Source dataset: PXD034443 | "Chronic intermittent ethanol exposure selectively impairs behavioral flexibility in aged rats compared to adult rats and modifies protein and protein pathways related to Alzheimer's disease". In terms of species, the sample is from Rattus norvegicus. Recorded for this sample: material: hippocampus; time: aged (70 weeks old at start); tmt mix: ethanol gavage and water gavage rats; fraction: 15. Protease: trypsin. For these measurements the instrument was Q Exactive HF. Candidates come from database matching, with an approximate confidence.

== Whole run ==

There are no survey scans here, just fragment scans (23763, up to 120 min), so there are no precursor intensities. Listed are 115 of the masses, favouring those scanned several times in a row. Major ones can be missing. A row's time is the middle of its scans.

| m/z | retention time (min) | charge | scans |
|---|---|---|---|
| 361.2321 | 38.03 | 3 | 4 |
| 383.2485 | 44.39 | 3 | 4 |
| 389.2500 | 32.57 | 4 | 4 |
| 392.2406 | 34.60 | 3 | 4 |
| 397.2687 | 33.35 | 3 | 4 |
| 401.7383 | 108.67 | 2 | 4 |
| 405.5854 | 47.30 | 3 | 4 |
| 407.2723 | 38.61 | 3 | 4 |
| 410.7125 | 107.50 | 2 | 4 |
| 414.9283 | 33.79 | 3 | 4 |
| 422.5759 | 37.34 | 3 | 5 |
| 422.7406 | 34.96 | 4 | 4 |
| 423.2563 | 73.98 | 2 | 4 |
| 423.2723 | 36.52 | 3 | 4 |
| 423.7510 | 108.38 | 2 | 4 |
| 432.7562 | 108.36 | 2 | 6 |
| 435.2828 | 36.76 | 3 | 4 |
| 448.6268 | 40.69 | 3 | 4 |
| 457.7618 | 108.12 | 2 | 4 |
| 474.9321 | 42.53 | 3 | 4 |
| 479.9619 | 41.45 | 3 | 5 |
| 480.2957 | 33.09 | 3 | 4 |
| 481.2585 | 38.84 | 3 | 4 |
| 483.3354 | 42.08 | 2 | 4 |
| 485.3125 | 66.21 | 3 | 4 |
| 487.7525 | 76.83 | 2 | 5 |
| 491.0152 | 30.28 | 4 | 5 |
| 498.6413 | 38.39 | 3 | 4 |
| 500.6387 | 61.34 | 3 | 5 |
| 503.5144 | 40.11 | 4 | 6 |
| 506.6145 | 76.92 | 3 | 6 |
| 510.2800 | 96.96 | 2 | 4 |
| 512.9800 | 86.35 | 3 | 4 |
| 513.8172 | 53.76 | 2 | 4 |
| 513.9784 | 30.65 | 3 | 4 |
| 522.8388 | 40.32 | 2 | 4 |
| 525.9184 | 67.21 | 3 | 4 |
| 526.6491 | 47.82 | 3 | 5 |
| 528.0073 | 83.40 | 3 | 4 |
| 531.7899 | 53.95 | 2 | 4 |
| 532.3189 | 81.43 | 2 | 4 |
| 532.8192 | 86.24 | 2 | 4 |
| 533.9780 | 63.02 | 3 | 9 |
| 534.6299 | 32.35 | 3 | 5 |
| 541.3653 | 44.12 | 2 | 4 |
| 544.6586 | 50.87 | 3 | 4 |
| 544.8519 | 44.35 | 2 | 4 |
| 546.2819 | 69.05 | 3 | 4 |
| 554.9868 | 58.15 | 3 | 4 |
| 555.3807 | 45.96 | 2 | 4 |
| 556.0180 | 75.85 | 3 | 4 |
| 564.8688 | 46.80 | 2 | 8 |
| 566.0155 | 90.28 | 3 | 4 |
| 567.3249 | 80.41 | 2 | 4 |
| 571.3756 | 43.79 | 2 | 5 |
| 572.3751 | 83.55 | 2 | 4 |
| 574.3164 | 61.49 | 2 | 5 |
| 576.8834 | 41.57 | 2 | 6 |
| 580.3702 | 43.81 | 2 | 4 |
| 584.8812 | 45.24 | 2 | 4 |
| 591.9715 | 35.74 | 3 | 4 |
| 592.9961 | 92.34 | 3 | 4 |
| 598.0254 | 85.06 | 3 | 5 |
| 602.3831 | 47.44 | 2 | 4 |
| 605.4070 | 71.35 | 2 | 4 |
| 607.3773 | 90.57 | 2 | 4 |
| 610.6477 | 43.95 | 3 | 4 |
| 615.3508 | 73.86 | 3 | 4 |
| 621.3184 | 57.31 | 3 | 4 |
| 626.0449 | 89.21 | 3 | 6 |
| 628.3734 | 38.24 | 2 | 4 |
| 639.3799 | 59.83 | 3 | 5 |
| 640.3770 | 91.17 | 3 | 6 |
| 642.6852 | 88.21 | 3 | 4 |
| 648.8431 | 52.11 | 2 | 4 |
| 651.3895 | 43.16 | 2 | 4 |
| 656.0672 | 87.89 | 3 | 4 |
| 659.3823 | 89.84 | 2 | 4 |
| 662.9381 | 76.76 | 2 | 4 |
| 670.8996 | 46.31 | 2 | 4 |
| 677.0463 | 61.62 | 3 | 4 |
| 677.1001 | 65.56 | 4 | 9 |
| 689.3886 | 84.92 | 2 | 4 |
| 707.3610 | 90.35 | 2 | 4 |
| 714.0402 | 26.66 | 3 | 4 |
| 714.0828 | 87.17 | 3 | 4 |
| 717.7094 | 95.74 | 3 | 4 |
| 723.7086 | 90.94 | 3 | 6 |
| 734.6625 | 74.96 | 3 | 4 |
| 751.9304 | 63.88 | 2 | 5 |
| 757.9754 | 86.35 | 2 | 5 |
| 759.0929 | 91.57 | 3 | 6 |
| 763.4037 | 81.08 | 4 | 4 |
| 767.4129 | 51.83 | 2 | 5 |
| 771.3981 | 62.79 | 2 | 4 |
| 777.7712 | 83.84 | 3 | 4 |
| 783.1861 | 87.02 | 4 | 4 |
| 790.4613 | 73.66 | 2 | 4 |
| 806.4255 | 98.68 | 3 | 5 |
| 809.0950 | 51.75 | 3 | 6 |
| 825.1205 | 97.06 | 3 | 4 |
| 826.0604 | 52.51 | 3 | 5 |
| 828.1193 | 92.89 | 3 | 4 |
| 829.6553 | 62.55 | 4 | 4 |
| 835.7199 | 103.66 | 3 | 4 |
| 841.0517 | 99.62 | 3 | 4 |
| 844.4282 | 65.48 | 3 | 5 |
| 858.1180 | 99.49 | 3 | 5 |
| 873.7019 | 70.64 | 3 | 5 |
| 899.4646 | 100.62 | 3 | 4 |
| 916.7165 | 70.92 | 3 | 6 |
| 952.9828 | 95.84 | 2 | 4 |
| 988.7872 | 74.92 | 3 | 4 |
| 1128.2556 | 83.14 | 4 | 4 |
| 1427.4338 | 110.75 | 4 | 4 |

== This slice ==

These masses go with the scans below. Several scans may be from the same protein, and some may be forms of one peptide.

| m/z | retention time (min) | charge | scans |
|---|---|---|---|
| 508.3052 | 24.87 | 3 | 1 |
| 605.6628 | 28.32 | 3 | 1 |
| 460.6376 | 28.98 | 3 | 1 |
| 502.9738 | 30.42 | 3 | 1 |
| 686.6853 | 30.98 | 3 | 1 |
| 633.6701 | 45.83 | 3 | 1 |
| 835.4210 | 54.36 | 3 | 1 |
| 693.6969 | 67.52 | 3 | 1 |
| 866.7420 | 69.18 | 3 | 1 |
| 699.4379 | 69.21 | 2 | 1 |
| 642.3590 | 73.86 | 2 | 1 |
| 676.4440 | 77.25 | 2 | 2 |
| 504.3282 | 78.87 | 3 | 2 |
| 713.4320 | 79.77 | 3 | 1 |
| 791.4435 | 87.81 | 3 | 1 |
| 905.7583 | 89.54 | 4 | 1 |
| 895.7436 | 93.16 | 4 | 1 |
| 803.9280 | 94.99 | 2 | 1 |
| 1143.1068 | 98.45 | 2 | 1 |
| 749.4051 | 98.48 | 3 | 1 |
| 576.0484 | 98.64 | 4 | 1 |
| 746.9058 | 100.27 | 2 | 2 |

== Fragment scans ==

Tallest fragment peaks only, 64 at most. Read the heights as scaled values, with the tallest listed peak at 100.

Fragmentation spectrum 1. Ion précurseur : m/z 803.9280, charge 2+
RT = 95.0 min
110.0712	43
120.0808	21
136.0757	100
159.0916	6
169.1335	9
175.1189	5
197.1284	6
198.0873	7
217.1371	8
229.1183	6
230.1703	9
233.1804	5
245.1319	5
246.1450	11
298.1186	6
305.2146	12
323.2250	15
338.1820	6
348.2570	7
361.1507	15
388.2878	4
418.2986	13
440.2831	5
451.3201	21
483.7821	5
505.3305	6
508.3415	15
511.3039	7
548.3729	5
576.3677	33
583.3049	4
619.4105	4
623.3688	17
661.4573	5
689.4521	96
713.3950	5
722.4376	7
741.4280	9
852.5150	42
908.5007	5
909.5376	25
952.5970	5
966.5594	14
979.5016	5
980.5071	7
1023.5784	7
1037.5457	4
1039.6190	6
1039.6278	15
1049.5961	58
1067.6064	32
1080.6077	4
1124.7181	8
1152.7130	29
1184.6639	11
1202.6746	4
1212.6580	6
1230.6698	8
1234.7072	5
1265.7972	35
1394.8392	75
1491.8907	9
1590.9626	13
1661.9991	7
Labelled peaks: 246.1450 y2 +LN; 418.2986 b1 +(+304.21)-L; 505.3305 b2 +S; 576.3677 b3 +A; 689.4521 b4 +I; 852.5150 b5 +Y; 909.5376 b6 +G; 966.5594 b7 +G; 1067.6064 b8 +T; 1230.6698 b9 +Y; 229.1183 y2-NH3; 1049.5961 b8-H2O; 1212.6580 b9-H2O; 548.3729 a3; 661.4573 a4; 1202.6746 a9; 217.1371 internal ML-CO; 245.1319 internal ML; 136.0757 imm(Y); 305.2146 tag ion
Assignment: (+304.21)-LSAIYGGTYMLN (99%)
Source protein: Rab GDP dissociation inhibitor alpha (Gdi1, P50398) (or a close relative)

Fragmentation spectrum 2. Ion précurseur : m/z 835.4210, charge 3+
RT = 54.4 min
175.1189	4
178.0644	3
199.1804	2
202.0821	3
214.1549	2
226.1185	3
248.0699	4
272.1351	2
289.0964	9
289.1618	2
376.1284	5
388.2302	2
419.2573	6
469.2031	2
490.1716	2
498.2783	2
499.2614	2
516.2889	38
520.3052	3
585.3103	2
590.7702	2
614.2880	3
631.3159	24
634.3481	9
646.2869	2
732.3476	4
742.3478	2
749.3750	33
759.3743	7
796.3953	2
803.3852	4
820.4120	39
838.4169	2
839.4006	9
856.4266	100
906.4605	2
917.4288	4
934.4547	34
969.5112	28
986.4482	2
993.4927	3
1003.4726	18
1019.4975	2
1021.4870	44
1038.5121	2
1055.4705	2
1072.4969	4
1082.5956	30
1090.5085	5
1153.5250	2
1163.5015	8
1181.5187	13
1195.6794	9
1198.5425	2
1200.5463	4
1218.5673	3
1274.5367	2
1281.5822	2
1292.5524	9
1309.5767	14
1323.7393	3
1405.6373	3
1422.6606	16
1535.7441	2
Labelled peaks: 175.1189 y1 +R; 289.1618 y2 +N; 388.2302 y3 +V; 516.2889 y4 +Q; 631.3159 y5 +N(+0.98); 759.3743 y6 +Q; 856.4266 y7 +P; 969.5112 y8 +I; 1082.5956 y9 +I; 1195.6794 y10 +I; 1323.7393 y11 +Q; 419.2573 b1 +(+304.21)-N; 520.3052 b2 +T; 634.3481 b3 +N; 749.3750 b4 +D; 820.4120 b5 +A; 934.4547 b6 +N; 1021.4870 b7 +S; 1181.5187 b8 +C(+57.02); 1309.5767 b9 +Q; 1422.6606 b10 +I; 1535.7441 b11 +I; 272.1351 y2-NH3; 498.2783 y4-H2O; 499.2614 y4-NH3; 614.2880 y5-NH3; 742.3478 y6-NH3; 839.4006 y7-NH3; 732.3476 b4-NH3; 803.3852 b5-NH3; 917.4288 b6-NH3; 1003.4726 b7-H2O; 1163.5015 b8-H2O; 1292.5524 b9-NH3; 1405.6373 b10-NH3; 906.4605 a6; 993.4927 a7; 1153.5250 a8; 1281.5822 a9; 202.0821 internal NS; 226.1185 internal PQ; 248.0699 internal SC(+57.02); 289.0964 internal C(+57.02)Q; 376.1284 internal SC(+57.02)Q; 469.2031 internal PQN(+0.98)Q; 490.1716 internal NSC(+57.02)Q
Assignment: (+304.21)-NTNDANSC(+57.02)QIIIPQN(+0.98)QVNR (99%)
Source protein: Rab GDP dissociation inhibitor alpha (Gdi1, P50398) (or a close relative)

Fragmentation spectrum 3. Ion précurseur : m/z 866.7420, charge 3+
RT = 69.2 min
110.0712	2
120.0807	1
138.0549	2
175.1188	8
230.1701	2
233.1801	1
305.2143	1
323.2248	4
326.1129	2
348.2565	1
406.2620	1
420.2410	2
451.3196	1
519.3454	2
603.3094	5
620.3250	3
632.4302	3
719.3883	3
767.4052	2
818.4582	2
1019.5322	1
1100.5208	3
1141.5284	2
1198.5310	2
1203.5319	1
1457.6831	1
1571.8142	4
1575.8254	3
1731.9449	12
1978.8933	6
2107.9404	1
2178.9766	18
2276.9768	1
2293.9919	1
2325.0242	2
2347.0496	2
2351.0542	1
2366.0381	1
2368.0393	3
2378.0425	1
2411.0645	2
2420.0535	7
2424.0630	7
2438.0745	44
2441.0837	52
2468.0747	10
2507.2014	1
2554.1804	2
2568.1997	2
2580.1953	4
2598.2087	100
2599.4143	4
Labelled peaks: 175.1188 y1 +R; 1141.5284 y10; 1978.8933 y18; 2107.9404 y19 +E; 2178.9766 y20 +A; 420.2410 b1 +(+304.21)-D; 620.3250 b3 +AE; 719.3883 b4 +V; 818.4582 b5 +V; 1457.6831 b11; 2325.0242 b19; 2598.2087 precursor; 305.2143 tag ion
Assignment: (+304.21)-DAEVVLC(+57.02)GGTESMSQSPYSVR plus a sodium ion in place of a proton (+21.982 Da), site not determined (40%)
Source protein: 3-ketoacyl-CoA thiolase, mitochondrial (Acaa2, P13437), if the peptide is right

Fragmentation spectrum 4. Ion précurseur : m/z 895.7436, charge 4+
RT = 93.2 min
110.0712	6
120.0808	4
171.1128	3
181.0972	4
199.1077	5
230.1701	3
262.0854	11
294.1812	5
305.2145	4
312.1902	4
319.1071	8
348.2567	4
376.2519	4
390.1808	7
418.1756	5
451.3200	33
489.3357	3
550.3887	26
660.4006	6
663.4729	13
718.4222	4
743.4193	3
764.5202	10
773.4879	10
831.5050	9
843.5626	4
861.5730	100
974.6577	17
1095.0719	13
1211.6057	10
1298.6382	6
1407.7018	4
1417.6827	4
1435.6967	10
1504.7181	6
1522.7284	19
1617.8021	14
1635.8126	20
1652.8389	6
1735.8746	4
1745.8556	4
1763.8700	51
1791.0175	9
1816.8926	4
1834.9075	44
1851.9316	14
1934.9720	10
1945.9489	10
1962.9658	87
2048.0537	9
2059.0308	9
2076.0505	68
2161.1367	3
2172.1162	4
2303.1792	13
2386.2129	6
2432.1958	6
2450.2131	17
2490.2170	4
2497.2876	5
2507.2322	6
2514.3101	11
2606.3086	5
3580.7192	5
Labelled peaks: 451.3200 y1 +K(+304.21); 550.3887 y2 +V; 663.4729 y3 +L; 764.5202 y4 +T; 861.5730 y5 +P; 974.6577 y6 +I; 376.2519 b1 +(+304.21)-A; 489.3357 b2 +L; 660.4006 b4 +GN; 773.4879 b5 +I; 1211.6057 b8 +C(+57.02)YD; 1298.6382 b9 +S; 1435.6967 b10 +H; 1522.7284 b11 +S; 1635.8126 b12 +L; 1763.8700 b13 +Q; 1834.9075 b14 +A; 1962.9658 b15 +Q; 2076.0505 b16 +L; 1095.0719 b17²⁺ +I; 2303.1792 b18 +N; 2450.2131 b19 +M(+15.99); 2507.2322 b20 +G; 2606.3086 b21 +V; 843.5626 y5-H2O; 1417.6827 b10-H2O; 1504.7181 b11-H2O; 1617.8021 b12-H2O; 1745.8556 b13-H2O; 1816.8926 b14-H2O; 1945.9489 b15-NH3; 2059.0308 b16-NH3; 2172.1162 b17-NH3; 2386.2129 b19-CH4SO; 2432.1958 b19-H2O; 2490.2170 b20-NH3; 348.2567 a1; 1407.7018 a10; 1735.8746 a13; 1934.9720 a15; 2048.0537 a16; 171.1128 internal LG; 181.0972 internal PT-H2O; 199.1077 internal PT; 262.0854 internal NM(+15.99); 294.1812 internal IPT-H2O; 312.1902 internal IPT; 319.1071 internal NM(+15.99)G; 418.1756 internal NM(+15.99)GV; 110.0712 imm(H); 305.2145 tag ion
Assignment: (+304.21)-ALGNIC(+57.02)YDSHSLQAQLINM(+15.99)GVIPTLVK(+304.21) (99%)
Source protein: Rap1 GTPase-GDP dissociation stimulator 1 (Rap1gds1, F1M7Y3)

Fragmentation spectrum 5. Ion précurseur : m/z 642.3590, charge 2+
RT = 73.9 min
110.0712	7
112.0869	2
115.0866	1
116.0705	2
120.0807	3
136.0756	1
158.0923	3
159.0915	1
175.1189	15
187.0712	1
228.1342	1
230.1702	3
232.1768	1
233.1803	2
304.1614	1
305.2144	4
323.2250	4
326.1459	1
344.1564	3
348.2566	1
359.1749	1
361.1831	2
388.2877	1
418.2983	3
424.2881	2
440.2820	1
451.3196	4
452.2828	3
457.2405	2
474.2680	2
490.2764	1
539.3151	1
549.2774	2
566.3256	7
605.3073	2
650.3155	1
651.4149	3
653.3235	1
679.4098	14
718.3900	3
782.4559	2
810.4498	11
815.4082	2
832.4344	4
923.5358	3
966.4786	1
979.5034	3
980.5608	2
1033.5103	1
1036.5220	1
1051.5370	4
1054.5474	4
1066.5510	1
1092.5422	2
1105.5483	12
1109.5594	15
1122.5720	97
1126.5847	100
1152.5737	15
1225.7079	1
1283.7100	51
Labelled peaks: 175.1189 y1 +R; 304.1614 y2 +E; 361.1831 y3 +G; 474.2680 y4 +L; 605.3073 y5 +M; 718.3900 y6 +L; 832.4344 y7 +N; 452.2828 b1 +(+304.21)-F; 566.3256 b2 +N; 679.4098 b3 +L; 810.4498 b4 +M; 923.5358 b5 +L; 980.5608 b6 +G; 158.0923 y1-NH3; 344.1564 y3-NH3; 457.2405 y4-NH3; 815.4082 y7-NH3; 424.2881 a1; 651.4149 a3; 782.4559 a4; 1283.7100 precursor; 112.0869 imm(R-NH3); 120.0807 imm(F); 305.2144 tag ion
Assignment: (+304.21)-FNLMLGER (99%)
Source protein: Tubulin--tyrosine ligase (Ttl, G3V8C8)

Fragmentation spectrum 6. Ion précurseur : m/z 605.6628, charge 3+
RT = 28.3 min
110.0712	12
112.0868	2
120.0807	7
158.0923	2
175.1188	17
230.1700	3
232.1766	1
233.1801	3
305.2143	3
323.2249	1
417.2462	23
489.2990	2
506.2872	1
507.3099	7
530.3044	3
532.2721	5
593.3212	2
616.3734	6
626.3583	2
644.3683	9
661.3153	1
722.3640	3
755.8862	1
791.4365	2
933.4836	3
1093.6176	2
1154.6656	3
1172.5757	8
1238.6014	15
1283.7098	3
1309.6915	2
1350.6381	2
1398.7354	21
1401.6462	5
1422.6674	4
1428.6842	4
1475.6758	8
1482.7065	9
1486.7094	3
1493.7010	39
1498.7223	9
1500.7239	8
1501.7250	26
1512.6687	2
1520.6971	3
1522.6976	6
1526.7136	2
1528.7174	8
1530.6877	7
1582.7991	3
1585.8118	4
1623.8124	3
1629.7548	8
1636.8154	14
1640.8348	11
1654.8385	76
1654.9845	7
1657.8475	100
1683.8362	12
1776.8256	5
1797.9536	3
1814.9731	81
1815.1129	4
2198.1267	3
Labelled peaks: 175.1188 y1 +R; 417.2462 y3 +LE; 532.2721 y4 +D; 661.3153 y5 +E; 1093.6176 y6 +K(+304.21); 1309.6915 y8 +SE; 506.2872 b2 +(+304.21)-NS; 593.3212 b3 +S; 722.3640 b4 +E; 1154.6656 b5 +K(+304.21); 1283.7098 b6 +E; 1398.7354 b7 +D; 158.0923 y1-NH3; 1814.9731 precursor; 112.0868 imm(R-NH3); 305.2143 tag ion
Assignment: (+304.21)-NSSEK(+304.21)EDLER (99%)
Source protein: Guanylate cyclase soluble subunit alpha-1 (Gucy1a1, P19686)

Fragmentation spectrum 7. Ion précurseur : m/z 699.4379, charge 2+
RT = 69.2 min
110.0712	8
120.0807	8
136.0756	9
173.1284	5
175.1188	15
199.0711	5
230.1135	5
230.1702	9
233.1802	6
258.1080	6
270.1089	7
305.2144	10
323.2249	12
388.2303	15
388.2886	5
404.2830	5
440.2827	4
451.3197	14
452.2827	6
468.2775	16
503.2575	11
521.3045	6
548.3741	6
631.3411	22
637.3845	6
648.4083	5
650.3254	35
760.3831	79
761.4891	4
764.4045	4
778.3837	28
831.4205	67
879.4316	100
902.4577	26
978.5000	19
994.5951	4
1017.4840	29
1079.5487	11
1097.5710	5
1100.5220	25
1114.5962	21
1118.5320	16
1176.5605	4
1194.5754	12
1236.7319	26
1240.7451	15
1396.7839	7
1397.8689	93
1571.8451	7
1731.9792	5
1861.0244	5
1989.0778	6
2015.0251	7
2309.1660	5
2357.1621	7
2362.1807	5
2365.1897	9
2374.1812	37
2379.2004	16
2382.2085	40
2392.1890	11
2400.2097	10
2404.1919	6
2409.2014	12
Labelled peaks: 451.3197 y1 +K(+304.21); 637.3845 y3 +GE; 994.5951 y6 +MLI; 404.2830 b1 +(+304.21)-V; 648.4083 b3 +ML; 761.4891 b4 +I; 1397.8689 precursor; 305.2144 tag ion
Assignment: (+304.21)-VMLIGEK(+304.21) (85%)
Source protein: BAG family molecular chaperone regulator 1 (Bag1, B0K019)

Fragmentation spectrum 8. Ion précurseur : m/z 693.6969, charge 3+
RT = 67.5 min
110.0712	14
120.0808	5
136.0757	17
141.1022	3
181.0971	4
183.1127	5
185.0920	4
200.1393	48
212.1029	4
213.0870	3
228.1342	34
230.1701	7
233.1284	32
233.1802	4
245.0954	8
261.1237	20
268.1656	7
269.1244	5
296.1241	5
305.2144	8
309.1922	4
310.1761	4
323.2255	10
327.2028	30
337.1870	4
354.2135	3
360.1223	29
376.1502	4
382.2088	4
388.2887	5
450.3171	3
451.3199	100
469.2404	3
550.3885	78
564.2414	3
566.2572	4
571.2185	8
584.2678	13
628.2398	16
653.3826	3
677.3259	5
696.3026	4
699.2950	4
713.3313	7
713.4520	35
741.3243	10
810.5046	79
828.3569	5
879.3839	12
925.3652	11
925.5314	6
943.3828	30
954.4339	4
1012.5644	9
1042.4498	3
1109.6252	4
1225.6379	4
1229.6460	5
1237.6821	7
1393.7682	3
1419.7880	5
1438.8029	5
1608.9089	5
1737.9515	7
Labelled peaks: 451.3199 y1 +K(+304.21); 550.3885 y2 +V; 713.4520 y3 +Y; 810.5046 y4 +P; 925.5314 y5 +D; 1012.5644 y6 +S; 1393.7682 y10; 228.1342 b2 +NL; 327.2028 b3 +V; 954.4339 b9; 309.1922 b3-H2O; 310.1761 b3-NH3; 200.1393 a2; 185.0920 internal DP-CO; 212.1029 internal PN; 213.0870 internal DP; 233.1284 internal PY-CO; 245.0954 internal PM(+15.99); 261.1237 internal PY; 269.1244 internal PNG; 360.1223 internal PM(+15.99)D; 376.1502 internal DPY; 382.2088 internal PNGL; 469.2404 internal PNGLS; 571.2185 internal PM(+15.99)DPN; 584.2678 internal PNGLSD; 628.2398 internal PM(+15.99)DPNG; 136.0757 imm(Y); 305.2144 tag ion
Assignment: NLVPM(+15.99)DPNGLSDPYVK(+304.21) (80%) or NLVP(+15.99)MDPNGLSDPYVK(+304.21) (15%)
Too few site-determining ions to place the modification firmly.
Source protein: Protein kinase C beta type (Prkcb, P68403)

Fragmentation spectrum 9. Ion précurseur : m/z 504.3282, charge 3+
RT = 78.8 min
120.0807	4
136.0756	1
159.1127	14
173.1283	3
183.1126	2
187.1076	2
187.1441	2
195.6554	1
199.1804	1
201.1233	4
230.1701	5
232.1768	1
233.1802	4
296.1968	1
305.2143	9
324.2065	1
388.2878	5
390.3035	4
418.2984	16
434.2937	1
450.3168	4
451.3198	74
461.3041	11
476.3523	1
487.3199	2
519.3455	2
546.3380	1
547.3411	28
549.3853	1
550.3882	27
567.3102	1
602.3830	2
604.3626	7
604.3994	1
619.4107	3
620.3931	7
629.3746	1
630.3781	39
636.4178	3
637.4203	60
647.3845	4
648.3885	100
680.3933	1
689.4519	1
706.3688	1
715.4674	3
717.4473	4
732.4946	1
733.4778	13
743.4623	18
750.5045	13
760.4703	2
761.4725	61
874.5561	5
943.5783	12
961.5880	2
Labelled peaks: 451.3198 y1 +K(+304.21); 550.3882 y2 +V; 637.4203 y3 +S; 750.5045 y4 +I; 418.2984 b1 +(+304.21)-I; 547.3411 b2 +E; 648.3885 b3 +T; 761.4725 b4 +I; 874.5561 b5 +I; 961.5880 b6 +S; 434.2937 y1-NH3; 619.4107 y3-H2O; 732.4946 y4-H2O; 733.4778 y4-NH3; 630.3781 b3-H2O; 743.4623 b4-H2O; 943.5783 b6-H2O; 390.3035 a1; 519.3455 a2; 620.3931 a3; 159.1127 internal SV-CO; 173.1283 internal IS-CO; 183.1126 internal IS-H2O; 187.1076 internal SV; 201.1233 internal IS; 305.2143 tag ion
Assignment: (+304.21)-IETIISVK(+304.21) (99%)
Source protein: Tetraspanin-2 (Tspan2, Q9JJW1)

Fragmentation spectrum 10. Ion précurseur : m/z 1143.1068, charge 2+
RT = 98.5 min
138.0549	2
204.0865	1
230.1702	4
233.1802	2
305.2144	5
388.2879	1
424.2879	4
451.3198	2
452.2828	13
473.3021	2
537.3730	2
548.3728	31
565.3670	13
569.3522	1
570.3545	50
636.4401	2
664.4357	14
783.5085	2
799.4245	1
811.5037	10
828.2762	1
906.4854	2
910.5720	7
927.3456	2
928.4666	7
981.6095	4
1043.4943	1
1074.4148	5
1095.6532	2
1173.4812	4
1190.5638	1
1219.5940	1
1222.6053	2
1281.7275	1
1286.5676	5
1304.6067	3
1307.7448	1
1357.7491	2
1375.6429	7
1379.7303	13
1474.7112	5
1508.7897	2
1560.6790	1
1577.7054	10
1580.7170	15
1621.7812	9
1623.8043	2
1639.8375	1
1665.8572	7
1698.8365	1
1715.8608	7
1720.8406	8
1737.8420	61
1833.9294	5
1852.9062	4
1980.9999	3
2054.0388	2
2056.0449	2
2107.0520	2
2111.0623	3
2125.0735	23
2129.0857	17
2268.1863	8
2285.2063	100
Labelled peaks: 451.3198 y1 +K(+304.21); 548.3728 y2 +P; 906.4854 y5 +END; 1043.4943 y6 +D(+21.98); 1190.5638 y7 +F; 1304.6067 y8 +N; 1375.6429 y9 +A; 1474.7112 y10 +V; 1621.7812 y11 +F; 1720.8406 y12 +V; 1833.9294 y13 +L; 452.2828 b1 +(+304.21)-F; 565.3670 b2 +L; 664.4357 b3 +V; 811.5037 b4 +F; 910.5720 b5 +V; 981.6095 b6 +A; 1095.6532 b7 +N; 1379.7303 b9 +FD(+21.98); 1737.8420 b12 +END; 424.2879 a1; 537.3730 a2; 636.4401 a3; 783.5085 a4; 2285.2063 precursor; 305.2144 tag ion
Assignment: (+304.21)-FLVFVANFDENDPK(+304.21) + a sodium ion in place of a proton (+21.982 Da) (site open) (90%)
Source protein: Rab GDP dissociation inhibitor alpha (Gdi1, P50398)

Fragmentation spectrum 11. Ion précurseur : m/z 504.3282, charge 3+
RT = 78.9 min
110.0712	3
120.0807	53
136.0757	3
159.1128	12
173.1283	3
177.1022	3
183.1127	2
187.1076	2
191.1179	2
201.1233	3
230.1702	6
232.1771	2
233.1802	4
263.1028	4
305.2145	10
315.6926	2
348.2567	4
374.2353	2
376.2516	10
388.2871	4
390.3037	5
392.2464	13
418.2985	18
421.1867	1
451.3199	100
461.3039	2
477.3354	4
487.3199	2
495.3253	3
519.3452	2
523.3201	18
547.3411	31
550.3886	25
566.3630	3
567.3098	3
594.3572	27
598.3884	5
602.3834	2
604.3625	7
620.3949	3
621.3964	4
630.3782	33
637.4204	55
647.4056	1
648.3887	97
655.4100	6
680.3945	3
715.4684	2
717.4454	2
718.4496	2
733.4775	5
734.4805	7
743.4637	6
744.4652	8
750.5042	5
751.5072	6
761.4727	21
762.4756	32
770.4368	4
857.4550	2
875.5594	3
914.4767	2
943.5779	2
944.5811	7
Same precursor as scan 9 and at about the same time. Shared peaks include that scan's b1, b2, b3, b4, y1, y2, y3 and y4.
Labelled peaks: 451.3199 y1 +K(+304.21); 550.3886 y2 +V; 637.4204 y3 +S; 750.5042 y4 +I; 418.2985 b1 +(+304.21)-I; 547.3411 b2 +E; 648.3887 b3 +T; 761.4727 b4 +I; 733.4775 y4-NH3; 630.3782 b3-H2O; 743.4637 b4-H2O; 943.5779 b6-H2O; 390.3037 a1; 519.3452 a2; 620.3949 a3; 159.1128 internal SV-CO; 173.1283 internal IS-CO; 183.1127 internal IS-H2O; 187.1076 internal SV; 201.1233 internal IS; 305.2145 tag ion
Assignment: (+304.21)-IETIISVK(+304.21) (99%)
Source protein: Tetraspanin-2 (Tspan2, Q9JJW1)

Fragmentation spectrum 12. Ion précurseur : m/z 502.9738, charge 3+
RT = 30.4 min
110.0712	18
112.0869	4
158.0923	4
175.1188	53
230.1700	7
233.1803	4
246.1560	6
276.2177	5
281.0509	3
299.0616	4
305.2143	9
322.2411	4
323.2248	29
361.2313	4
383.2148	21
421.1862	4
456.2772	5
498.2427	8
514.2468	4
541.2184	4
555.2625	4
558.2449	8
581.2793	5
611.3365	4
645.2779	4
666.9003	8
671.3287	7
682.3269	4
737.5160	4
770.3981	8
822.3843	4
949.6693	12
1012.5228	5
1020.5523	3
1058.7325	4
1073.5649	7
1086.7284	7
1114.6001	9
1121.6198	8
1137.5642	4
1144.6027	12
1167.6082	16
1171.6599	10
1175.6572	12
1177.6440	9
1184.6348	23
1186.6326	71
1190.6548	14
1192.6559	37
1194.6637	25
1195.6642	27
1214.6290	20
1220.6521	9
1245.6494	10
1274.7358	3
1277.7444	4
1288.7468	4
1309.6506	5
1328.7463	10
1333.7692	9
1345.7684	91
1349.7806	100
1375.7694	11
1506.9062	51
Labelled peaks: 175.1188 y1 +R; 421.1862 y3 +MD; 558.2449 y4 +H; 671.3287 y5 +L; 770.3981 y6 +V; 737.5160 b1 +(+304.21)-K(+304.21); 949.6693 b3 +VL; 1086.7284 b4 +H; 666.9003 b6²⁺ +MD; 158.0923 y1-NH3; 541.2184 y4-NH3; 1058.7325 a4; 1506.9062 precursor; 110.0712 imm(H); 112.0869 imm(R-NH3); 305.2143 tag ion
Assignment: (+304.21)-K(+304.21)VLHMDR (99%)
Source protein: Rab GDP dissociation inhibitor alpha (Gdi1, P50398)

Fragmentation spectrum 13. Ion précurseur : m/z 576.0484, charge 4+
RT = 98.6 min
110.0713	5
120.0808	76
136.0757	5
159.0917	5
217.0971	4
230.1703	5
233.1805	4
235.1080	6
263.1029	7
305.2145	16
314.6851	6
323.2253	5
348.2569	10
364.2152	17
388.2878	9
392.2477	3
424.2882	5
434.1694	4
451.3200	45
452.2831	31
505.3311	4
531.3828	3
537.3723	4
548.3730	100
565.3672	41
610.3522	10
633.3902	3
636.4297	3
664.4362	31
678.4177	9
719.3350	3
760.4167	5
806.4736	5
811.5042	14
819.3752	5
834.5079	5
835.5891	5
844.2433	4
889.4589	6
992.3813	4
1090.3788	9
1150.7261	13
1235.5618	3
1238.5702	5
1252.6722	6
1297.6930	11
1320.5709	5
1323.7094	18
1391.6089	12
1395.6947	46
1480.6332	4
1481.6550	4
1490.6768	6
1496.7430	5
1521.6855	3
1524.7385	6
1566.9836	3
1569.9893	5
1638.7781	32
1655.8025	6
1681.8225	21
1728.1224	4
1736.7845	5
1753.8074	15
Against scan 10, the neutral mass is about 15.97 Da heavier. Recurring here: that scan's b1, b2, b3, b4, y1 and y2. Shifted by that mass: that scan's b9 to 1395.6947, b12 to 1753.8074, y8 to 1320.5709, y9 to 1391.6089, y10 to 1490.6768.
Labelled peaks: 451.3200 y1 +K(+304.21); 548.3730 y2 +P; 1320.5709 y8; 1391.6089 y9 +A; 1490.6768 y10 +V; 819.3752 y11²⁺ +F; 452.2831 b1 +(+304.21)-F; 565.3672 b2 +L; 664.4362 b3 +V; 811.5042 b4 +F; 1395.6947 b9; 1524.7385 b10 +E; 1638.7781 b11 +N; 1753.8074 b12 +D; 760.4167 y4-NH3; 889.4589 y5-NH3; 424.2882 a1; 537.3723 a2; 1496.7430 a10; 120.0808 imm(F); 305.2145 tag ion
Assignment: (+304.21)-FLVFVANFDENDPK(+304.21) with a calcium ion in place of two protons (+37.947 Da) (unlocalised) (90%)
Source protein: Rab GDP dissociation inhibitor alpha (Gdi1, P50398)

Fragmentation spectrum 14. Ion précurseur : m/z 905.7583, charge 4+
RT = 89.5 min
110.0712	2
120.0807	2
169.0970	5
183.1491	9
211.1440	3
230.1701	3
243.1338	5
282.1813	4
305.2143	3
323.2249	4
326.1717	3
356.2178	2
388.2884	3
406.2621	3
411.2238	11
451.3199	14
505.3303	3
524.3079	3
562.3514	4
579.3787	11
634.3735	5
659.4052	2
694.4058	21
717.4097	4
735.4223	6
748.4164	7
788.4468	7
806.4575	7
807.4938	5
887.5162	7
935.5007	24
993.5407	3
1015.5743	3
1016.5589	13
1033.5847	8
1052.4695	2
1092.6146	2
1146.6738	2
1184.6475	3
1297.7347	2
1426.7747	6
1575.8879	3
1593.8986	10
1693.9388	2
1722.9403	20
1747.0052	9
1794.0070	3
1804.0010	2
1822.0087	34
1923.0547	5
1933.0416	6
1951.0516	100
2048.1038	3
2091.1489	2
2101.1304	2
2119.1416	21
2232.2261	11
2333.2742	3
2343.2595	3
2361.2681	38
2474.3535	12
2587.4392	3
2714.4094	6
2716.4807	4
Labelled peaks: 451.3199 y1 +K(+304.21); 579.3787 y2 +Q; 694.4058 y3 +D; 807.4938 y4 +I; 1033.5847 y6 +EP; 1146.6738 y7 +L; 406.2621 b1 +(+304.21)-T; 505.3303 b2 +V; 634.3735 b3 +E; 735.4223 b4 +T; 806.4575 b5 +A; 935.5007 b6 +E; 1593.8986 b9 +PEK(+304.21); 1722.9403 b10 +E; 1822.0087 b11 +V; 1951.0516 b12 +E; 2048.1038 b13 +P; 2119.1416 b14 +A; 2232.2261 b15 +L; 2361.2681 b16 +E; 2474.3535 b17 +L; 2587.4392 b18 +L; 2716.4807 b19 +E; 562.3514 y2-NH3; 887.5162 y5-NH3; 1015.5743 y6-H2O; 1016.5589 y6-NH3; 717.4097 b4-H2O; 788.4468 b5-H2O; 1575.8879 b9-H2O; 1804.0010 b11-H2O; 1933.0416 b12-H2O; 2101.1304 b14-H2O; 2343.2595 b16-H2O; 1794.0070 a11; 1923.0547 a12; 2091.1489 a14; 2333.2742 a16; 169.0970 internal PA; 183.1491 internal PI-CO; 211.1440 internal PI; 243.1338 internal LE; 282.1813 internal PAL; 326.1717 internal VEP; 356.2178 internal LEL; 411.2238 internal EPAL; 524.3079 internal PALEL; 659.4052 internal PEK(+304.21); 305.2143 tag ion
Assignment: (+304.21)-TVETAEPEK(+304.21)EVEPALELLEPIDQK(+304.21) (99%)
Source protein: Rab GDP dissociation inhibitor alpha (Gdi1, P50398)

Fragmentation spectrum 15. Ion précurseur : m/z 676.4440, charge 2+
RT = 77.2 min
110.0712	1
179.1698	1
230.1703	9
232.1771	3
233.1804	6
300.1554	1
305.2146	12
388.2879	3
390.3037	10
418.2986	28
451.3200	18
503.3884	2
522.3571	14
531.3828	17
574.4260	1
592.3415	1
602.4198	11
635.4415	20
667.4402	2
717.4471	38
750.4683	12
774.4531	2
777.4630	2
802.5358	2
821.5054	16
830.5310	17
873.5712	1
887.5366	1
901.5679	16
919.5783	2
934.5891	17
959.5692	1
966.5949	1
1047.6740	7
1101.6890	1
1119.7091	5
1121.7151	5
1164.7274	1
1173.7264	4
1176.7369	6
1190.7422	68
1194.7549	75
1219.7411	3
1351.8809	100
Labelled peaks: 451.3200 y1 +K(+304.21); 522.3571 y2 +A; 635.4415 y3 +L; 750.4683 y4 +D; 821.5054 y5 +A; 934.5891 y6 +L; 418.2986 b1 +(+304.21)-L; 531.3828 b2 +L; 602.4198 b3 +A; 717.4471 b4 +D; 830.5310 b5 +L; 901.5679 b6 +A; 390.3037 a1; 503.3884 a2; 574.4260 a3; 802.5358 a5; 873.5712 a6; 667.4402 precursor-H2O²⁺; 1351.8809 precursor; 300.1554 internal LAD; 305.2146 tag ion
Assignment: (+304.21)-LLADLAK(+304.21) (99%)
Source protein: NmrA-like family domain-containing protein 1 (Fragments) (Nmral1, P86172)

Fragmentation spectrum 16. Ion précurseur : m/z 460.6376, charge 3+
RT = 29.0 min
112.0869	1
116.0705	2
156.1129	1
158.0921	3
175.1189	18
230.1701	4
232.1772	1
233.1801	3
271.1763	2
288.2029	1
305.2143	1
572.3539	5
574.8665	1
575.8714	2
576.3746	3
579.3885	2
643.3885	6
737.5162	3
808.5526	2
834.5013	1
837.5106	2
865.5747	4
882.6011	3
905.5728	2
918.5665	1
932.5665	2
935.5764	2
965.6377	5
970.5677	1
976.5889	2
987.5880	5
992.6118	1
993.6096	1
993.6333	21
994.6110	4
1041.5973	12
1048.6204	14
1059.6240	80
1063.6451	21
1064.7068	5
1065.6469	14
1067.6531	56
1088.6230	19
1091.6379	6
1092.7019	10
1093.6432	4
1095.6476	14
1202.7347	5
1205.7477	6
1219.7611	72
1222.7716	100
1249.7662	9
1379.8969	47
Labelled peaks: 175.1189 y1 +R; 288.2029 y2 +I; 572.3539 y5 +GQV; 643.3885 y6 +A; 737.5162 b1 +(+304.21)-K(+304.21); 808.5526 b2 +A; 865.5747 b3 +G; 993.6333 b4 +Q; 1092.7019 b5 +V; 158.0921 y1-NH3; 271.1763 y2-NH3; 965.6377 a4; 1064.7068 a5; 1379.8969 precursor; 112.0869 imm(R-NH3); 305.2143 tag ion
Assignment: (+304.21)-K(+304.21)AGQVIR (90%)
Source protein: Rab GDP dissociation inhibitor alpha (Gdi1, P50398)

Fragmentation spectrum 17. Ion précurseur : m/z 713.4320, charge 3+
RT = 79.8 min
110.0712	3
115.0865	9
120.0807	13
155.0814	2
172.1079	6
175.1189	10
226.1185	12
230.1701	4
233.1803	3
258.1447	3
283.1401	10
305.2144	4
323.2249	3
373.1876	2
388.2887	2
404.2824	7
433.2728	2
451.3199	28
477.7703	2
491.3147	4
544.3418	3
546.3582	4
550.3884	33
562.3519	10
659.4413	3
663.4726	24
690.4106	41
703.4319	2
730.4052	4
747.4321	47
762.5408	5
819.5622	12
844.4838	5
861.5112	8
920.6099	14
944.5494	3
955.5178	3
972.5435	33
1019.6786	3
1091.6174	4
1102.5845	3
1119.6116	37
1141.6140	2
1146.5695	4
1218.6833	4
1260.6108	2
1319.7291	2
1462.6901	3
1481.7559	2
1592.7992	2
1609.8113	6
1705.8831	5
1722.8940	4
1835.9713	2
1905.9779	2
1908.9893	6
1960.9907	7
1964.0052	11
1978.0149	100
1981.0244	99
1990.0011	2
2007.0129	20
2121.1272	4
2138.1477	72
Labelled peaks: 451.3199 y1 +K(+304.21); 550.3884 y2 +V; 663.4726 y3 +I; 762.5408 y4 +V; 819.5622 y5 +G; 920.6099 y6 +T; 1019.6786 y7 +V; 404.2824 b1 +(+304.21)-V; 491.3147 b2 +S; 562.3519 b3 +A; 690.4106 b4 +Q; 747.4321 b5 +G; 844.4838 b6 +P; 972.5435 b7 +Q; 1119.6116 b8 +F; 1218.6833 b9 +V; 1319.7291 b10 +T; 544.3418 b3-H2O; 730.4052 b5-NH3; 955.5178 b7-NH3; 1102.5845 b8-NH3; 944.5494 a7; 1091.6174 a8; 155.0814 internal GP; 226.1185 internal PQ; 258.1447 internal VTG; 283.1401 internal QGP; 373.1876 internal PQF; 120.0807 imm(F); 305.2144 tag ion
Assignment: (+304.21)-VSAQGPQFVTGVIVK(+304.21) (99%)
Source protein: La-related protein 7 (Larp7, Q5XI01)

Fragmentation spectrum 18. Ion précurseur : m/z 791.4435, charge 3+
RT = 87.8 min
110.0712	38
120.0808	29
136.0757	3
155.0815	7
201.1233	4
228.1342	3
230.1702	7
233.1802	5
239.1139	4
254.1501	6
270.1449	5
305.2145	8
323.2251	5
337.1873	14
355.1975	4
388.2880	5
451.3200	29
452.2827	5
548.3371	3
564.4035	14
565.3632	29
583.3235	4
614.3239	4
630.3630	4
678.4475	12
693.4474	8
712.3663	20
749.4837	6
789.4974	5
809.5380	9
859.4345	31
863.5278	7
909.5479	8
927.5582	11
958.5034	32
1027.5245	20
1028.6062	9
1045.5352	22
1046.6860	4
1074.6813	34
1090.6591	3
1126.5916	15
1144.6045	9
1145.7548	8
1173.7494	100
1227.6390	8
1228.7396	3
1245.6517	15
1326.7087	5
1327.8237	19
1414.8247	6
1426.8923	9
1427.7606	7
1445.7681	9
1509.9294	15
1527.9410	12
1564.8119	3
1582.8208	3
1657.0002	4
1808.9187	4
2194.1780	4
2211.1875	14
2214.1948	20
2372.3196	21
Labelled peaks: 451.3200 y1 +K(+304.21); 564.4035 y2 +L; 693.4474 y3 +E; 927.5582 y5 +HP; 1028.6062 y6 +T; 1414.8247 y10; 452.2827 b1 +(+304.21)-F; 583.3235 b2 +M; 712.3663 b3 +E; 859.4345 b4 +F; 958.5034 b5 +V; 1045.5352 b6 +S; 1144.6045 b7 +V; 1245.6517 b8 +T; 1445.7681 b10 +VT; 1582.8208 b11 +H; 1808.9187 b13 +PE; 909.5479 y5-H2O; 1027.5245 b6-H2O; 1126.5916 b7-H2O; 1227.6390 b8-H2O; 1326.7087 b9-H2O; 1427.7606 b10-H2O; 1564.8119 b11-H2O; 2372.3196 precursor; 201.1233 internal VT; 239.1139 internal TH; 110.0712 imm(H); 120.0808 imm(F); 305.2145 tag ion
Assignment: (+304.21)-FMEFVSVTVTHPELK(+304.21) (99%)
Source protein: Endoplasmic reticulum aminopeptidase 1 (Erap1, Q9JJ22)

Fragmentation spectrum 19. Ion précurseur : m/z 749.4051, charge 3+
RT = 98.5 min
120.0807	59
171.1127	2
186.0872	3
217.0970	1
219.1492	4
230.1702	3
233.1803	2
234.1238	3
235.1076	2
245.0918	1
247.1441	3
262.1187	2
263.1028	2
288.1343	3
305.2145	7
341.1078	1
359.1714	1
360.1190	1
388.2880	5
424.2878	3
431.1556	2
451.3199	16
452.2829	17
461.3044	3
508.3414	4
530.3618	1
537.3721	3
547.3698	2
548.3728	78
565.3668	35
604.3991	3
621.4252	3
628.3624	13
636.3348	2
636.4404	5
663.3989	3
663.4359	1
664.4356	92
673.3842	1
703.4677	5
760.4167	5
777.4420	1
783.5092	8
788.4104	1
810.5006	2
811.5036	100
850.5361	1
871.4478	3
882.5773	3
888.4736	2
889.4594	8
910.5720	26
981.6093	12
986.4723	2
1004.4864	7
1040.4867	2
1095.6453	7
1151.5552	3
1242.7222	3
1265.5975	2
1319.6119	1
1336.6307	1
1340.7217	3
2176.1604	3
Relative to scan 10, this peptide measures about 39.01 Da lighter. Shared peaks include scan 10's b2, b3, b4, b5, b6, b7, y1 and y2. Shifted by that mass: scan 10's y6 to 1004.4864, y7 to 1151.5552, y8 to 1265.5975, y9 to 1336.6307.
Labelled peaks: 451.3199 y1 +K(+304.21); 548.3728 y2 +P; 663.3989 y3 +D; 760.4167 y4 +N(-17.03); 889.4594 y5 +E; 1004.4864 y6 +D; 1151.5552 y7 +F; 1265.5975 y8 +N; 1336.6307 y9 +A; 452.2829 b1 +(+304.21)-F; 565.3668 b2 +L; 664.4356 b3 +V; 811.5036 b4 +F; 910.5720 b5 +V; 981.6093 b6 +A; 1095.6453 b7 +N; 1242.7222 b8 +F; 530.3618 y2-H2O; 871.4478 y5-H2O; 986.4723 y6-H2O; 1319.6119 y9-NH3; 1340.7217 b9-NH3; 424.2878 a1; 537.3721 a2; 636.4404 a3; 783.5092 a4; 882.5773 a5; 171.1127 internal VA; 186.0872 internal AN; 219.1492 internal VF-CO; 234.1238 internal NF-CO; 235.1076 internal FD-CO; 247.1441 internal VF; 262.1187 internal NF; 263.1028 internal FD; 120.0807 imm(F); 305.2145 tag ion
Assignment: (+304.21)-FLVFVANFDEN(-17.03)DPK(+304.21) (60%)
Source protein: Rab GDP dissociation inhibitor alpha (Gdi1, P50398), if the peptide is right

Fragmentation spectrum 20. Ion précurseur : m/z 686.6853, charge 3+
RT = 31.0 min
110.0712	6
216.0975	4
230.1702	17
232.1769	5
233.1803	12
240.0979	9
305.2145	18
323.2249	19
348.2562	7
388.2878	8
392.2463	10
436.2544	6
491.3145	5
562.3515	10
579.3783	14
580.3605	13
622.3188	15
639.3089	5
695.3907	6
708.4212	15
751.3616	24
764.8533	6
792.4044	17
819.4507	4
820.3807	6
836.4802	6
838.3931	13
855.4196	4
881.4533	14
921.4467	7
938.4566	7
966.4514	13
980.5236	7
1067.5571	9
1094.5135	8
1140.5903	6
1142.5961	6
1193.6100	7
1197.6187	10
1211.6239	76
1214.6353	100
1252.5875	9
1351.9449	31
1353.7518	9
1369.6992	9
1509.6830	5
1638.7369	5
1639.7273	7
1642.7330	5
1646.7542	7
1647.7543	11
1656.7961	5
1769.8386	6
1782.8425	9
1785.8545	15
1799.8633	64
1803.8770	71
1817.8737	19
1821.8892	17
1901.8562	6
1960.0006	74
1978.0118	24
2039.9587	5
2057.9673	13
Labelled peaks: 579.3783 y2 +QK(+304.21); 708.4212 y3 +E; 836.4802 y4 +Q; 436.2544 b1 +(+304.21)-M; 622.3188 b3 +GE; 751.3616 b4 +E; 838.3931 b5 +S; 966.4514 b6 +Q; 1094.5135 b7 +Q; 562.3515 y2-NH3; 819.4507 y4-NH3; 820.3807 b5-H2O; 938.4566 a6; 305.2145 tag ion
Assignment: (+304.21)-MGEESQQQQEQK(+304.21) (90%)
Source protein: Regulating synaptic membrane exocytosis protein 2 (Rims2, Q9JIS1)

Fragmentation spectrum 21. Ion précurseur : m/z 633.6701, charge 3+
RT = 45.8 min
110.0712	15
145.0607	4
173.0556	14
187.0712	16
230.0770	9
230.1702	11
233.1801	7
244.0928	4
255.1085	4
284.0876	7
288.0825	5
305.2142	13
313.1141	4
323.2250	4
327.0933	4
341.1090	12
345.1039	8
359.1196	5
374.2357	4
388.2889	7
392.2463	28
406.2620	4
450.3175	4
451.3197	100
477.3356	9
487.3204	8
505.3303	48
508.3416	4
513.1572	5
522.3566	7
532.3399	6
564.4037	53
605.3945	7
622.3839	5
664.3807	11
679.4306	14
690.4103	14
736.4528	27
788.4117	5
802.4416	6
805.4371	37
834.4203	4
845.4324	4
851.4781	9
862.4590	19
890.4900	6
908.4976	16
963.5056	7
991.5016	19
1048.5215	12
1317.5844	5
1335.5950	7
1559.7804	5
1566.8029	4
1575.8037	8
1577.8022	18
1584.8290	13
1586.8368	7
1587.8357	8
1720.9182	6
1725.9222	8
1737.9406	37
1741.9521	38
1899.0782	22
Labelled peaks: 451.3197 y1 +K(+304.21); 564.4037 y2 +L; 679.4306 y3 +D; 736.4528 y4 +G; 851.4781 y5 +D; 908.4976 y6 +G; 392.2463 b1 +(+304.21)-S; 505.3303 b2 +I; 690.4103 b4 +QG; 805.4371 b5 +D; 862.4590 b6 +G; 991.5016 b7 +E; 1048.5215 b8 +G; 1335.5950 b11 +DGD; 890.4900 y6-H2O; 487.3204 b2-H2O; 788.4117 b5-NH3; 845.4324 b6-NH3; 1317.5844 b11-H2O; 477.3356 a2; 605.3945 a3; 963.5056 a7; 145.0607 internal GD-CO; 173.0556 internal GD; 187.0712 internal GE; 230.0770 internal GDG; 244.0928 internal GEG; 288.0825 internal DGD; 345.1039 internal GDGD; 359.1196 internal GDGE; 305.2142 tag ion
Assignment: (+304.21)-SIQGDGEGDGDLK(+304.21) (99%)
Source protein: Beta-soluble NSF attachment protein (Napb, P85969)

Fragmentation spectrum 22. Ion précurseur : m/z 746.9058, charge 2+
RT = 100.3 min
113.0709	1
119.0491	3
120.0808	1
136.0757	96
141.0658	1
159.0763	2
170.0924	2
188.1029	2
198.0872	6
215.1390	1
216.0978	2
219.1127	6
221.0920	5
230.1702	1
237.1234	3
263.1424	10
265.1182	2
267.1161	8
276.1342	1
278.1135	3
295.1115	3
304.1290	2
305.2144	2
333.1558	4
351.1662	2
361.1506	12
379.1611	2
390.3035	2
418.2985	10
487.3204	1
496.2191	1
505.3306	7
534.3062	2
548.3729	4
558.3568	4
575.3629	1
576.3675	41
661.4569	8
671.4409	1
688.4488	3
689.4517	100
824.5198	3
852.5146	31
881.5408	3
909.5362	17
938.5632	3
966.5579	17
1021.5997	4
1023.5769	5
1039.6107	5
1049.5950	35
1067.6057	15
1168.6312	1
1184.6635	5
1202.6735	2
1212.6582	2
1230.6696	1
Relative to scan 1, this peptide measures about 114.04 Da lighter. Recurring here: that scan's b2, b3, b4, b5, b6, b7, b8 and b9.
Labelled peaks: 263.1424 y2 +ML; 418.2985 b1 +(+304.21)-L; 505.3306 b2 +S; 576.3675 b3 +A; 689.4517 b4 +I; 852.5146 b5 +Y; 909.5362 b6 +G; 966.5579 b7 +G; 1067.6057 b8 +T; 1230.6696 b9 +Y; 487.3204 b2-H2O; 558.3568 b3-H2O; 671.4409 b4-H2O; 1049.5950 b8-H2O; 1212.6582 b9-H2O; 390.3035 a1; 548.3729 a3; 661.4569 a4; 824.5198 a5; 881.5408 a6; 938.5632 a7; 1039.6107 a8; 1202.6735 a9; 141.0658 internal SA-H2O; 159.0763 internal SA; 198.0872 internal GGT-H2O; 216.0978 internal GGT; 221.0920 internal YG; 237.1234 internal TY-CO; 265.1182 internal TY; 267.1161 internal YM-CO; 278.1135 internal YGG; 295.1115 internal YM; 379.1611 internal YGGT; 136.0757 imm(Y); 305.2144 tag ion
Assignment: (+304.21)-LSAIYGGTYML (99%)
Source protein: Rab GDP dissociation inhibitor alpha (Gdi1, P50398) (or a close relative)

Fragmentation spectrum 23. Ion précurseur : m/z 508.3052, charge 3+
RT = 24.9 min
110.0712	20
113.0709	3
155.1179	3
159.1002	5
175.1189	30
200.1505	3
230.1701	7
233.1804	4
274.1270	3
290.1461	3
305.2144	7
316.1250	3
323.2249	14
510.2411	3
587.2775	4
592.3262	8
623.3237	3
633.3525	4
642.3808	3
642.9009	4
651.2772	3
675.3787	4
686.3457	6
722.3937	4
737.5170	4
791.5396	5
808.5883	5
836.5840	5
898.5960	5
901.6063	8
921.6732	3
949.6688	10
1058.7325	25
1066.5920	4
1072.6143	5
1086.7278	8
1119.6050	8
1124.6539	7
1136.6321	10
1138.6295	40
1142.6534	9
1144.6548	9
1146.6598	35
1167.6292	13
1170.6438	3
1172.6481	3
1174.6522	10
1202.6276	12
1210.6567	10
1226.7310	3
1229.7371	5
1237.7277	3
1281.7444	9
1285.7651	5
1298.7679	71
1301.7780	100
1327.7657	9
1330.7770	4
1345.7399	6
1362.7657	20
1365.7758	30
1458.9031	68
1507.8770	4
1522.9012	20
Against scan 12, this peptide measures about 15.99 Da heavier. Shared peaks include scan 12's b1, b3, b4 and y1.
Labelled peaks: 175.1189 y1 +R; 290.1461 y2 +D; 737.5170 b1 +(+304.21)-K(+304.21); 836.5840 b2 +V; 949.6688 b3 +L; 1086.7278 b4 +H; 510.2411 y4-CH4SO; 623.3237 y5-CH4SO; 722.3937 y6-CH4SO; 1330.7770 b6-H2O; 808.5883 a2; 921.6732 a3; 1058.7325 a4; 1522.9012 precursor; 110.0712 imm(H); 305.2144 tag ion
Assignment: (+304.21)-K(+304.21)VLHM(+15.99)DR (90%)
Source protein: Rab GDP dissociation inhibitor alpha (Gdi1, P50398)

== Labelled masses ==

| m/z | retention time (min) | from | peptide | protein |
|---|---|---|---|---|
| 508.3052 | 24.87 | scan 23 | (+304.21)-K(+304.21)VLHM(+15.99)DR | Gdi1 |
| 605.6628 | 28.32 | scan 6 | (+304.21)-NSSEK(+304.21)EDLER | Gucy1a1 |
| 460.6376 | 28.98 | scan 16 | (+304.21)-K(+304.21)AGQVIR | Gdi1 |
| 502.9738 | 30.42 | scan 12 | (+304.21)-K(+304.21)VLHMDR | Gdi1 |
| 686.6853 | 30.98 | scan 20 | (+304.21)-MGEESQQQQEQK(+304.21) | Rims2 |
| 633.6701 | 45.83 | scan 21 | (+304.21)-SIQGDGEGDGDLK(+304.21) | Napb |
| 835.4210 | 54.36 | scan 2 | (+304.21)-NTNDANSC(+57.02)QIIIPQN(+0.98)QVNR | Gdi1 (or a close relative) |
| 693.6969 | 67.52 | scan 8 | NLVPM(+15.99)DPNGLSDPYVK(+304.21) (site uncertain) | Prkcb |
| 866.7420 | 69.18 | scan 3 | (+304.21)-DAEVVLC(+57.02)GGTESMSQSPYSVR and a sodium ion in place of a proton (+21.982 Da), position not fixed by the fragments (only a guess) | Acaa2, if the peptide is right |
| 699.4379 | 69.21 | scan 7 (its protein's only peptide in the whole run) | (+304.21)-VMLIGEK(+304.21) | Bag1 (rests on one peptide) |
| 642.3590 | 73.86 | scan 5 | (+304.21)-FNLMLGER | Ttl |
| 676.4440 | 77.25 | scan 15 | (+304.21)-LLADLAK(+304.21) | Nmral1 |
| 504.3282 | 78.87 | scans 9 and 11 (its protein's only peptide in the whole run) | (+304.21)-IETIISVK(+304.21) | Tspan2 (rests on one peptide) |
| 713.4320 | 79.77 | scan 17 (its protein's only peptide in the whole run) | (+304.21)-VSAQGPQFVTGVIVK(+304.21) | Larp7 (rests on one peptide) |
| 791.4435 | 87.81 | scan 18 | (+304.21)-FMEFVSVTVTHPELK(+304.21) | Erap1 |
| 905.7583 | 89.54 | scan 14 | (+304.21)-TVETAEPEK(+304.21)EVEPALELLEPIDQK(+304.21) | Gdi1 |
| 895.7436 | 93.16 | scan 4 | (+304.21)-ALGNIC(+57.02)YDSHSLQAQLINM(+15.99)GVIPTLVK(+304.21) | Rap1gds1 |
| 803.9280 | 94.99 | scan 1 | (+304.21)-LSAIYGGTYMLN | Gdi1 (or a close relative) |
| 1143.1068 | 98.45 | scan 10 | (+304.21)-FLVFVANFDENDPK(+304.21) + a sodium ion in place of a proton (+21.982 Da) (site open) | Gdi1 |
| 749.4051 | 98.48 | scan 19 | (+304.21)-FLVFVANFDEN(-17.03)DPK(+304.21) (uncertain) | Gdi1, if the peptide is right |
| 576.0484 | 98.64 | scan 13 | (+304.21)-FLVFVANFDENDPK(+304.21) with a calcium ion in place of two protons (+37.947 Da); the site is not settled | Gdi1 |
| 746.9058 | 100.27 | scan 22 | (+304.21)-LSAIYGGTYML | Gdi1 (or a close relative) |

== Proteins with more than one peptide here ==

- Scans 1, 2, 10, 12, 13, 14, 16, 22 and 23: 7 peptides of Rab GDP dissociation inhibitor alpha (Gdi1, P50398). These scans cover residues 29-35, 143-156, 241-252, 293-299, 310-328 and 356-379 of its 447 residues. 3 of the peptides could also come from a close relative. Scan 19 may belong here too.